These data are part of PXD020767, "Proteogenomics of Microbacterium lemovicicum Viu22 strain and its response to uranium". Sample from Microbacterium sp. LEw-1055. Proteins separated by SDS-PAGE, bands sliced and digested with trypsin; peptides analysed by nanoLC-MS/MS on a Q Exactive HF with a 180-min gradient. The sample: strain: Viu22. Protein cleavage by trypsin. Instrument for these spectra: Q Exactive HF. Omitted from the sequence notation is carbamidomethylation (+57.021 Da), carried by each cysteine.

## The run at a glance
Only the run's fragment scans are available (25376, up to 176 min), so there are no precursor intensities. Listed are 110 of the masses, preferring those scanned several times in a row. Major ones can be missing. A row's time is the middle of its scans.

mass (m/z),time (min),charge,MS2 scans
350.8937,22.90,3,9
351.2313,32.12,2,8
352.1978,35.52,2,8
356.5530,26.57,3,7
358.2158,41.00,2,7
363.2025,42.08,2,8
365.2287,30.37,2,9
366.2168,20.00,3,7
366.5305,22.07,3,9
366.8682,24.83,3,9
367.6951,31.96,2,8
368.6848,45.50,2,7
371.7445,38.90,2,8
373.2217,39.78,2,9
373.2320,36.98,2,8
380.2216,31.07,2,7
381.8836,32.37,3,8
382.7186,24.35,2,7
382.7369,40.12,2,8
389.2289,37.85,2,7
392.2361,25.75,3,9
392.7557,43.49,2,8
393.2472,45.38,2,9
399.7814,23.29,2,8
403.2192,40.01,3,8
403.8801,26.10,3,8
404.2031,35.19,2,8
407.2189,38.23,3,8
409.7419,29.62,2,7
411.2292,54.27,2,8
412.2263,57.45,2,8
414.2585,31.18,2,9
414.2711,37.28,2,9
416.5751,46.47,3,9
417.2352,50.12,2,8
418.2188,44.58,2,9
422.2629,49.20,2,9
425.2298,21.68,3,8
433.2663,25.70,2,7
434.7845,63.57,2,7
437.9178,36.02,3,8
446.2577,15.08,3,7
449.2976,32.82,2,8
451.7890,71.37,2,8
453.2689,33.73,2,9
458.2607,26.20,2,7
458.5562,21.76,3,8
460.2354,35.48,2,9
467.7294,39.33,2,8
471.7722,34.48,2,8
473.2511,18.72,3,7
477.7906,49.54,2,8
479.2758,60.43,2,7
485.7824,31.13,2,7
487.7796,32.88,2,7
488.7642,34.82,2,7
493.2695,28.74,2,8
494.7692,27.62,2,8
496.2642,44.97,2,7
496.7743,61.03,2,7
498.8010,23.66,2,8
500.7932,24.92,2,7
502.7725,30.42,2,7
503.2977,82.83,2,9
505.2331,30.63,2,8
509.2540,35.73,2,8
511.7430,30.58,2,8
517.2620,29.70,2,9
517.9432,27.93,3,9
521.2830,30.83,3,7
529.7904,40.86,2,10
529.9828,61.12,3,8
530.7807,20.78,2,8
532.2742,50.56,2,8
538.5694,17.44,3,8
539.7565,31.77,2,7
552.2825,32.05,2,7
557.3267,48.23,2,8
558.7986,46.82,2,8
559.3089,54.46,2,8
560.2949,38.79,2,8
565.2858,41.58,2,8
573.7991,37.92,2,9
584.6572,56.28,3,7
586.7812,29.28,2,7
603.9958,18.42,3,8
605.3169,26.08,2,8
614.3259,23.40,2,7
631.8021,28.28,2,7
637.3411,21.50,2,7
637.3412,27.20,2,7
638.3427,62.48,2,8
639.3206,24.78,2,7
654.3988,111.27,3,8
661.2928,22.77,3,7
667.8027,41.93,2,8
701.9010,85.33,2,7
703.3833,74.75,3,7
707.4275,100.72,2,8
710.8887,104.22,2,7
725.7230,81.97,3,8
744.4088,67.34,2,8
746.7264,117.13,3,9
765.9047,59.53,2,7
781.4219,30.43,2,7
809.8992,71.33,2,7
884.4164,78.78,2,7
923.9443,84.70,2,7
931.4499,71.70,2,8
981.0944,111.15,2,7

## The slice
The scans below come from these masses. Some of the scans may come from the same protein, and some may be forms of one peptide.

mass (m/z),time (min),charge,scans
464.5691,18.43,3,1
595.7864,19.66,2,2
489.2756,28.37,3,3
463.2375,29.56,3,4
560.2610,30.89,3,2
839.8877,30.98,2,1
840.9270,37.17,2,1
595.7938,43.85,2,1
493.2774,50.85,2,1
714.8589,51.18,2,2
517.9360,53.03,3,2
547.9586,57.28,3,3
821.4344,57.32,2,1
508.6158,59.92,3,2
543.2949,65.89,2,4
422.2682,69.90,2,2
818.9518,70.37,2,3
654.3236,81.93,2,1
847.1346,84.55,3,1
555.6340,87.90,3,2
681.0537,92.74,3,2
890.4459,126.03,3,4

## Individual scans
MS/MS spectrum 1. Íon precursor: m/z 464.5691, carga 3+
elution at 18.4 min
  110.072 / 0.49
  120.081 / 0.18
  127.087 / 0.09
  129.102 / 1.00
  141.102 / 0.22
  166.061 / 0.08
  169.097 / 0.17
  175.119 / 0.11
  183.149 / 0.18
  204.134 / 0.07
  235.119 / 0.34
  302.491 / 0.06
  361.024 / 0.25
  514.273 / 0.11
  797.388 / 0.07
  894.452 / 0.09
Fragment ions: 110.072 imm. H, 141.102 a2, 169.097 b2, 514.273 y4, 175.119 y1, 797.388 y7
Possible identities:
#1 APLTDPGPEHTTR: 90%

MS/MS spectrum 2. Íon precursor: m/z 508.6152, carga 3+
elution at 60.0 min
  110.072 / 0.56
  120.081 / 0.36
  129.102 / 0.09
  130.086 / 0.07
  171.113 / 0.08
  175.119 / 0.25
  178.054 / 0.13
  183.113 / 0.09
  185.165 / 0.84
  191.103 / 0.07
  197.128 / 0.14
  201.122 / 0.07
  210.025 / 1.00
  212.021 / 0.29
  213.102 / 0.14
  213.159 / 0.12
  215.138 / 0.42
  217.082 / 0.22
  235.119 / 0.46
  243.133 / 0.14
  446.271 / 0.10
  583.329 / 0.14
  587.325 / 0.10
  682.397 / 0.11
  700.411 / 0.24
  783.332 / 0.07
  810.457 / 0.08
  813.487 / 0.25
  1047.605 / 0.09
Fragment ions: 110.072 imm. H, 120.081 imm. F, 175.119 y1, 813.487 y7, 700.411 y6, 587.325 y5, 1047.605 y9, 183.113 b2-H2O, 201.122 b2
Possible identities:
#1 ISEFPHLIVNQAR: 99%
Protein: 3-hydroxybenzoate 4-monooxygenase (DC432_00130, A0A2T7WZ52, Microbacterium testaceum)

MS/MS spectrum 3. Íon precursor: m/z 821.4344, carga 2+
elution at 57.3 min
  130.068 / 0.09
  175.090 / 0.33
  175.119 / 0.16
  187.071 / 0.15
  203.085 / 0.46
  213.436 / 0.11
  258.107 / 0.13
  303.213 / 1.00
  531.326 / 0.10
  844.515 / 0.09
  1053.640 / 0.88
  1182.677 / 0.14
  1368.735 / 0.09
Fragment ions: 303.213 y2, 1053.640 y9, 203.085 b2, 175.090 a2, 175.119 y1, 187.071 int(GE), 1182.677 y10, 258.107 int(AGE), 531.326 y4, 1368.735 y12
Possible identities:
#1 MAAGEEPLNVVIDKR: 99%

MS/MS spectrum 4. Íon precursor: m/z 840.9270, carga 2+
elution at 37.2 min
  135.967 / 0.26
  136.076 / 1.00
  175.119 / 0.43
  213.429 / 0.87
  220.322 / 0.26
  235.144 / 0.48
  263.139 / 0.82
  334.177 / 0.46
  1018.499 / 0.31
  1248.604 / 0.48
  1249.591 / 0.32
Fragment ions: 136.076 imm. Y, 263.139 b2, 1248.604 y11, 235.144 a2, 334.177 b3, 175.119 y1
Possible identities:
#1 YVAVTEGDKTEAELR: 90%
Protein: L-arabinose isomerase (araA, A0A2T7WBS6, Microbacterium testaceum)

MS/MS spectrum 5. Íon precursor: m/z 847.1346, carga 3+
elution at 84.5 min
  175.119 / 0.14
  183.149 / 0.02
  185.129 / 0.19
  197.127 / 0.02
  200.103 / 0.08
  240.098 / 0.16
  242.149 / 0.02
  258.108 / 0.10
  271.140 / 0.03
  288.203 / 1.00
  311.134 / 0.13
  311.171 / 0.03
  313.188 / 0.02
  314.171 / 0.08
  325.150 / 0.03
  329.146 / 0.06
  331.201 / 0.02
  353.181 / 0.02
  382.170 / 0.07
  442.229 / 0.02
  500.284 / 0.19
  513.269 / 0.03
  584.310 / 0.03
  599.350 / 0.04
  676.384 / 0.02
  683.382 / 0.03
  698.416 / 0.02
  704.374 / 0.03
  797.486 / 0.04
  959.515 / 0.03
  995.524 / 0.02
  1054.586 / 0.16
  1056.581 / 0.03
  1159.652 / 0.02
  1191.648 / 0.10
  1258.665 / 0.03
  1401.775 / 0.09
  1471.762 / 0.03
Fragment ions: 288.203 y2, 185.129 b2, 500.284 y4, 240.098 int(EQ-H2O), 1054.586 y10, 175.119 y1, 311.134 int(EQA-H2O), 258.108 int(EQ), 1191.648 y11, 1401.775 y13, 314.171 b3, 200.103 int(QA), 329.146 int(EQA), 797.486 y7, 599.350 y5, 271.140 int(QAA), 584.310 b6, 513.269 b5, 683.382 b7, 242.149 int(AAV), 698.416 y6, 442.229 b4, 197.127 int(VP), 353.181 int(GPTP)
Possible identities:
#1 ALEQAAVVTGPTPLHGAEVVVPDLR: 99%

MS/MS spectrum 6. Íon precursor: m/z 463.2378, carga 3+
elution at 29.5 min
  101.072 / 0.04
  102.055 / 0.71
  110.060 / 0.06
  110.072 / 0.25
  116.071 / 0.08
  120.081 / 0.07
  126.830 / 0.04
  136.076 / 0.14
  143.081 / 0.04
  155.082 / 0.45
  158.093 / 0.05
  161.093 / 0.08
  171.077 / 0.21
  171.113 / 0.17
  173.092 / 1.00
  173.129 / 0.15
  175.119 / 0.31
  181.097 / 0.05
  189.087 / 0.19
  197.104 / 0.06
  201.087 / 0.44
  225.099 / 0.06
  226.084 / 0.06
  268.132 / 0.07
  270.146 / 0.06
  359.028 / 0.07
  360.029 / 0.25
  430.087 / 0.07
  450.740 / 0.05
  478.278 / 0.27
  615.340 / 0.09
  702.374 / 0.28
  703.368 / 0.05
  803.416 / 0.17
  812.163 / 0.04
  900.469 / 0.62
Fragment ions: 173.092 a2, 102.055 imm. E, 900.469 y8, 201.087 b2, 175.119 y1, 702.374 y6, 478.278 y4, 110.072 imm. H, 171.077 int(ST-H2O), 189.087 int(ST), 803.416 y7, 615.340 y5, 161.093 int(ST-CO), 120.081 imm. F, 197.104 int(SH-CO), 225.099 int(SH), 450.740 y8^2, 158.093 y1-NH3
Possible identities:
#1 AESTVPTSHGVFR: 99%

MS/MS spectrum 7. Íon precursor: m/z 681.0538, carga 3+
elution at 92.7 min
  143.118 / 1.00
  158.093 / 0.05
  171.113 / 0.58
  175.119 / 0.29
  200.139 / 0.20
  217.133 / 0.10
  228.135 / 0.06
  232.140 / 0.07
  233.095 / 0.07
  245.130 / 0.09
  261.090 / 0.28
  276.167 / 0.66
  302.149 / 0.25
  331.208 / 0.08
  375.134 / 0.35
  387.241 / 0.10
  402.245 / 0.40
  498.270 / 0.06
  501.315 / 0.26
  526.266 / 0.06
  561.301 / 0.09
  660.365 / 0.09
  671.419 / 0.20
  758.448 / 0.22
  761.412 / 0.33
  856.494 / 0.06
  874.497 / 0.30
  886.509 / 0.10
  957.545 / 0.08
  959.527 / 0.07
Fragment ions: 143.118 a2, 171.113 b2, 402.245 y4, 175.119 y1, 501.315 y5, 302.149 int(PFG), 758.448 y8, 671.419 y7, 886.509 y9, 217.133 int(PF-CO), 245.130 int(PF), 331.208 y3, 957.545 y10, 232.140 y2, 526.266 b5-H2O, 228.135 int(AVG), 158.093 y1-NH3
Possible identities:
#1 AVEPFGIKELAQSGLVAVGR: 99%
Probably mixed in: MENILTVIGDTR/2 at m/z 681.36, with 261.090 b2, 276.167 y2, 375.134 b3, 561.301 y5, 660.365 y6, 761.412 y7, 874.497 y8

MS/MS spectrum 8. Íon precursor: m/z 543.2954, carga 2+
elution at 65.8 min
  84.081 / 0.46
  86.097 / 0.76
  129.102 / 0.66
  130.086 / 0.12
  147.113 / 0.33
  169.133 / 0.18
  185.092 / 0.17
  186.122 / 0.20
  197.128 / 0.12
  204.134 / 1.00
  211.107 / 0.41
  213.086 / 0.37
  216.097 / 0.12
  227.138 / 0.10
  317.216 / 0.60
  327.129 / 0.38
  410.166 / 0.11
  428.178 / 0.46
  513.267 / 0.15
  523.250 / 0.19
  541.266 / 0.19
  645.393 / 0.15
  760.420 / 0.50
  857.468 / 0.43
Fragment ions: 204.134 y2, 86.097 imm. L/I, 129.102 y1-H2O, 317.216 y3, 760.420 y7, 84.081 imm. K-NH3, 428.178 int(PDNT), 857.468 y8, 211.107 b2-H2O, 327.129 int(PDN), 213.086 int(PD), 147.113 y1, 186.122 y2-H2O, 169.133 int(VP-CO), 185.092 int(PD-CO), 645.393 y6, 130.086 y1-NH3, 216.097 int(NT), 197.128 int(VP)
Possible identities:
#1 (ac)-SVPDNTLIGK: 99%

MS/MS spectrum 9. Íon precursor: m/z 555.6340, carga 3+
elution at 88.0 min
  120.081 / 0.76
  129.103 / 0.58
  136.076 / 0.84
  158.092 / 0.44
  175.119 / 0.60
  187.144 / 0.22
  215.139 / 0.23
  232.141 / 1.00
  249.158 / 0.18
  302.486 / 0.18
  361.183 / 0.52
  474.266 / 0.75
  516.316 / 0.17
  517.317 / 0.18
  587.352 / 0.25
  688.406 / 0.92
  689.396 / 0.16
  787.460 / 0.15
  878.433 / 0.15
Fragment ions: 232.141 y2, 688.406 y6, 120.081 imm. F, 474.266 y4, 175.119 y1, 361.183 y3, 158.092 y1-NH3, 587.352 y5, 215.139 int(TL), 187.144 int(TL-CO), 878.433 b8, 787.460 y7
Possible identities:
#1 KFSDLASEVTLLEGR: 99%

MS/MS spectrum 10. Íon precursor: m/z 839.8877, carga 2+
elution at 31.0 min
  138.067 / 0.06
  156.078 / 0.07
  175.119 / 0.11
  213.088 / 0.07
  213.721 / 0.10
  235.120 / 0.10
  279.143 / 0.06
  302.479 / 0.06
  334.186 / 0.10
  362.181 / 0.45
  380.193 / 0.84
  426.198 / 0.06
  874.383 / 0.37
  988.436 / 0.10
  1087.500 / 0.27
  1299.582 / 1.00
Fragment ions: 1299.582 y12, 380.193 b3, 362.181 b3-H2O, 874.383 y8, 1087.500 y10, 175.119 y1, 235.120 int(HP), 988.436 y9, 213.088 int(PD), 426.198 int(PDVN)
Possible identities:
#1 ELHPDVNPGEEASER: 90%

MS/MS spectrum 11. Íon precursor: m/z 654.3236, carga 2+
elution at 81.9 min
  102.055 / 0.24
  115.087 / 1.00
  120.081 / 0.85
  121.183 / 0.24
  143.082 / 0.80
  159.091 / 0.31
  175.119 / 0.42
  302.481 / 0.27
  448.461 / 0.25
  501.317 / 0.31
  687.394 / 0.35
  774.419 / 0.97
Fragment ions: 115.087 a2, 774.419 y7, 120.081 imm. F, 143.082 b2, 175.119 y1, 687.394 y6, 501.317 y5, 159.091 imm. W, 102.055 imm. E
Possible identities:
#1 AAEDFSWAAIAR: 90%

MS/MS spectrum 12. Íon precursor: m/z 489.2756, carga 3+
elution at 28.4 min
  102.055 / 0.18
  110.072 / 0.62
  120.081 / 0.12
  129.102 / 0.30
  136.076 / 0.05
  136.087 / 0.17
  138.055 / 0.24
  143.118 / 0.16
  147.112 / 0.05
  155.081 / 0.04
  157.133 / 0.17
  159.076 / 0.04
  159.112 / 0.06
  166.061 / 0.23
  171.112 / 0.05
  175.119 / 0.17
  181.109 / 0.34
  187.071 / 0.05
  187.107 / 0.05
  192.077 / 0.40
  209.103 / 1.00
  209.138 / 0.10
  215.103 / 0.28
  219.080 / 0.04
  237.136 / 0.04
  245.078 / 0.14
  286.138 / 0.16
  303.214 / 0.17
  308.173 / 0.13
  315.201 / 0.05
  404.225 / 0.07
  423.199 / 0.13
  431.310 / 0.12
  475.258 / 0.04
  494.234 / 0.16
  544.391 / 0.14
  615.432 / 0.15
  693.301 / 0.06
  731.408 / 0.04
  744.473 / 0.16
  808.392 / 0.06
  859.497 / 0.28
Fragment ions: 209.103 b2, 110.072 imm. H, 181.109 a2, 129.102 y1-H2O, 215.103 int(VD), 859.497 y7, 102.055 imm. E, 303.214 y2, 286.138 int(VDA), 494.234 b5, 744.473 y6, 615.432 y5, 245.078 int(DE), 544.391 y4, 423.199 b4, 308.173 b3, 431.310 y3, 209.138 int(HV-CO), 187.071 int(DA), 147.112 y1, 187.107 int(VD-CO), 159.076 int(DA-CO), 237.136 int(HV)
Possible identities:
#1 AHVDAIDEALKRK: 99%

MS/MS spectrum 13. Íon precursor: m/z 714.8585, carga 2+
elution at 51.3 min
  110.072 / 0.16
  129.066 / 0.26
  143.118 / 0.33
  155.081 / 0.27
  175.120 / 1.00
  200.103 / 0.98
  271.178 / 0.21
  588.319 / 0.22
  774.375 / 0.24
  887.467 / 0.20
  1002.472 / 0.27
Fragment ions: 175.120 y1, 200.103 b3, 1002.472 y9, 129.066 b2, 774.375 y7, 588.319 y5, 887.467 y8
Possible identities:
#1 AGAVQDLADQGIDR: 99%

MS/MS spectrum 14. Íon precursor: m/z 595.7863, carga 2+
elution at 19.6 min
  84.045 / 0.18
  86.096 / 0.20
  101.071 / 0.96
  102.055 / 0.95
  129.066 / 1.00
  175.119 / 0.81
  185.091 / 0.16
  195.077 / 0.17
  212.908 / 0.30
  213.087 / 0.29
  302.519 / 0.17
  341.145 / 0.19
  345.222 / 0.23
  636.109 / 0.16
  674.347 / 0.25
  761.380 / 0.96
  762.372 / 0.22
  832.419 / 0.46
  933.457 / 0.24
Fragment ions: 129.066 b2, 761.380 y7, 101.071 a2, 102.055 imm. E, 175.119 y1, 832.419 y8, 674.347 y6, 933.457 y9, 345.222 y3, 341.145 b4-H2O, 84.045 imm. E-H2O
Possible identities:
#1 GAETASAEEVAR: 99%

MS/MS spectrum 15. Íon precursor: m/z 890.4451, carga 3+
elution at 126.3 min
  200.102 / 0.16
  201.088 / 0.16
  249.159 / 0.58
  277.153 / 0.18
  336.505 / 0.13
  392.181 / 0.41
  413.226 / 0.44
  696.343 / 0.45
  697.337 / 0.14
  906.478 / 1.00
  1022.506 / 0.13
Fragment ions: 906.478 y8, 249.159 a2, 696.343 y6, 413.226 y3, 392.181 b3, 277.153 b2, 201.088 int(AE), 200.102 int(AQ)
Possible identities:
#1 LYDVAEFAAEVAQAAVDPIPADHTR: 60%

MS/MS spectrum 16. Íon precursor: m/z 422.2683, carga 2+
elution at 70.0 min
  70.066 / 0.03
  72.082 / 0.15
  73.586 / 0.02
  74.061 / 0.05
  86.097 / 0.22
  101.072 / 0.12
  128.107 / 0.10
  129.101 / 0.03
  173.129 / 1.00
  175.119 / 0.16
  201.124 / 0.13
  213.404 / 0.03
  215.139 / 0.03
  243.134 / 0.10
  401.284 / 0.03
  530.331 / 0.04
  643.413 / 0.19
Fragment ions: 173.129 a2, 86.097 imm. L/I, 643.413 y5, 175.119 y1, 72.082 imm. V, 201.124 b2, 243.134 int(LE), 74.061 a1, 530.331 y4, 215.139 int(LE-CO), 401.284 y3
Possible identities:
#1 TVLELLR: 98%

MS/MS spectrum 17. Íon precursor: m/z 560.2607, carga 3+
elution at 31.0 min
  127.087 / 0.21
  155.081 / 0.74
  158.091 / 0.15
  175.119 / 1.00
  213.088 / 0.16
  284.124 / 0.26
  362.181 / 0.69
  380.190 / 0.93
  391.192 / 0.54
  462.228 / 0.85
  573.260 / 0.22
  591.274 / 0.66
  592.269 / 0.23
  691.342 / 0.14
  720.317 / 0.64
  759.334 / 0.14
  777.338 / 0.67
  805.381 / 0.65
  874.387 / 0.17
The same neutral mass as scan 10, at another charge and at about the same time. Recurring here: that scan's b3, y1 and y8.
Fragment ions: 175.119 y1, 380.190 b3, 462.228 y4, 155.081 int(PG), 362.181 b3-H2O, 777.338 y7, 591.274 y5, 805.381 b7, 720.317 y6, 391.192 y3, 284.124 int(PGE), 592.269 b5, 573.260 y5-H2O, 127.087 int(PG-CO), 874.387 y8, 213.088 int(PD), 158.091 y1-NH3, 759.334 y7-H2O, 691.342 b6
Possible identities:
#1 ELHPDVNPGEEASER: 99%

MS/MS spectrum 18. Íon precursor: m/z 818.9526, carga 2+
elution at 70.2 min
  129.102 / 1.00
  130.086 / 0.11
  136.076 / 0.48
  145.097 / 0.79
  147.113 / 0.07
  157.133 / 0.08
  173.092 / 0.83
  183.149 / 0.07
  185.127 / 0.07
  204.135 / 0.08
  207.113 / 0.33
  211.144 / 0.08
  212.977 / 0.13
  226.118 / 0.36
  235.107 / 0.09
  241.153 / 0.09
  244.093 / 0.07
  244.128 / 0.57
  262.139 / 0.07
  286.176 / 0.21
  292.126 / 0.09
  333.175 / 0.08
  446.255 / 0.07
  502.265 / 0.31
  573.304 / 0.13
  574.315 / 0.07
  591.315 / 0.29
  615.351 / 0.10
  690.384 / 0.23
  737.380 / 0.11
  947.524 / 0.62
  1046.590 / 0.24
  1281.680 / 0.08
Fragment ions: 129.102 y1-H2O, 947.524 y8, 244.128 y2-H2O, 136.076 imm. Y, 207.113 a2, 502.265 int(PIYQ), 591.315 b5, 1046.590 y9, 690.384 b6, 573.304 b5-H2O, 130.086 y1-NH3, 737.380 y6, 615.351 int(PIYQI), 235.107 b2, 292.126 int(YQ), 157.133 int(IA-CO), 211.144 int(PI), 333.175 y3, 262.139 y2, 185.127 int(IA), 574.315 y5, 183.149 int(PI-CO), 446.255 y4, 147.113 y1
Possible identities:
#1 AYDKLVPIYQIADK: 99%

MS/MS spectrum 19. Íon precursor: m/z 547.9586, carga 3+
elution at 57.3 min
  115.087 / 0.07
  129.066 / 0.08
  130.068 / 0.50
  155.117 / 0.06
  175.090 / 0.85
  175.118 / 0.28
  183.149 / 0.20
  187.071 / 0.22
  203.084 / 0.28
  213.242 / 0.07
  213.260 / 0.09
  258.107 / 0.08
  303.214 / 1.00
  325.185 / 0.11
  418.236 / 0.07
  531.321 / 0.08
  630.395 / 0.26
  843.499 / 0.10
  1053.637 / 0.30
Same neutral mass as scan 3, in a different charge state and at about the same time. Recurring here: scan 3's b2, y1, y2, y4 and y9.
Fragment ions: 303.214 y2, 175.090 a2, 1053.637 y9, 203.084 b2, 175.118 y1, 630.395 y5, 187.071 int(GE), 325.185 int(PLN), 843.499 y7, 129.066 int(AG), 258.107 int(AGE), 531.321 y4, 418.236 y3
Possible identities:
#1 MAAGEEPLNVVIDKR: 99%

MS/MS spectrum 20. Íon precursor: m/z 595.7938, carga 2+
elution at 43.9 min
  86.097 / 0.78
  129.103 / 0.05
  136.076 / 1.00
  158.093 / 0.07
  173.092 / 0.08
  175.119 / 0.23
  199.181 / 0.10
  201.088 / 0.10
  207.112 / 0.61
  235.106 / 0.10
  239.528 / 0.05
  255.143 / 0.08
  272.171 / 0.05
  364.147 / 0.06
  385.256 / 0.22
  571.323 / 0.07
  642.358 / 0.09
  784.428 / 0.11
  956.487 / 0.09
Fragment ions: 136.076 imm. Y, 86.097 imm. L/I, 207.112 a2, 175.119 y1, 385.256 y3, 784.428 y8, 235.106 b2, 956.487 y10, 642.358 y6, 255.143 y2-NH3, 158.093 y1-NH3, 571.323 y5, 272.171 y2
Possible identities:
#1 AYGDAAAADIPR: 99%

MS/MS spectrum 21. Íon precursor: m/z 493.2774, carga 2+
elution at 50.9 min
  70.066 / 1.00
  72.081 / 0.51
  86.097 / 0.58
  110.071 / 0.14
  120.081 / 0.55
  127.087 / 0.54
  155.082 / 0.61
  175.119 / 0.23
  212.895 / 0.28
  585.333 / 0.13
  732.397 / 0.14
Fragment ions: 70.066 imm. P, 155.082 b2, 86.097 imm. L/I, 120.081 imm. F, 127.087 a2, 72.081 imm. V, 175.119 y1, 732.397 y6, 585.333 y5
Possible identities:
#1 GPVFAEPIR: 99%

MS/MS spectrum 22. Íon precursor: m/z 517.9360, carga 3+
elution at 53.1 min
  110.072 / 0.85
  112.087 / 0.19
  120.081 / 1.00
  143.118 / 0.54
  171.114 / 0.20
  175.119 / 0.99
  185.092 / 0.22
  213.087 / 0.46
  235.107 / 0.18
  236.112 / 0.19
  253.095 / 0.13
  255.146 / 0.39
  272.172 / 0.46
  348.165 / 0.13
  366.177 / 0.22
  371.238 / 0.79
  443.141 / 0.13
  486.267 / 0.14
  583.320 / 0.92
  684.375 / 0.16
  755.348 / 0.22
Fragment ions: 120.081 imm. F, 175.119 y1, 583.320 y5, 110.072 imm. H, 371.238 y3, 213.087 int(PD), 272.172 y2, 255.146 y2-NH3, 755.348 b6, 185.092 int(PD-CO), 366.177 b3, 112.087 imm. R-NH3, 486.267 y4, 348.165 b3-H2O, 253.095 int(DH)
Possible identities:
#1 LDHFNQITPDVPR: 99%
Protein: 3,4-dihydroxyphenylacetate 2,3-dioxygenase (MTE01_02560, A0A4Y3QGI9, Microbacterium testaceum)

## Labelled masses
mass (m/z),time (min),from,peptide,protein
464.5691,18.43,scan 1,APLTDPGPEHTTR,-
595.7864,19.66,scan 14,GAETASAEEVAR,-
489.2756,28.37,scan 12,AHVDAIDEALKRK,-
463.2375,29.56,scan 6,AESTVPTSHGVFR,-
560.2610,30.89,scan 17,ELHPDVNPGEEASER,-
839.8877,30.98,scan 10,ELHPDVNPGEEASER,-
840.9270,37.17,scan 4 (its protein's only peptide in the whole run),YVAVTEGDKTEAELR,araA (rests on one peptide)
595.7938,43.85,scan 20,AYGDAAAADIPR,-
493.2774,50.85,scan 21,GPVFAEPIR,-
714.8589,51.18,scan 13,AGAVQDLADQGIDR,-
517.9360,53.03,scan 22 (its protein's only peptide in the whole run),LDHFNQITPDVPR,"3,4-dihydroxyphenylacetate 2,3-dioxygenase (A0A4Y3QGI9) (rests on one peptide)"
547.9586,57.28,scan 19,MAAGEEPLNVVIDKR,-
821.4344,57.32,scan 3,MAAGEEPLNVVIDKR,-
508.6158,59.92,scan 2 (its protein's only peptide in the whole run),ISEFPHLIVNQAR,3-hydroxybenzoate 4-monooxygenase (A0A2T7WZ52) (rests on one peptide)
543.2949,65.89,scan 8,(ac)-SVPDNTLIGK,-
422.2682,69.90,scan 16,TVLELLR,-
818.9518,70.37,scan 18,AYDKLVPIYQIADK,-
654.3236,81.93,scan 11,AAEDFSWAAIAR,-
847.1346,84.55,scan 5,ALEQAAVVTGPTPLHGAEVVVPDLR,-
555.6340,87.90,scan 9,KFSDLASEVTLLEGR,-
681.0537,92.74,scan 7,AVEPFGIKELAQSGLVAVGR,-
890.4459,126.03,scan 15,LYDVAEFAAEVAQAAVDPIPADHTR (uncertain),-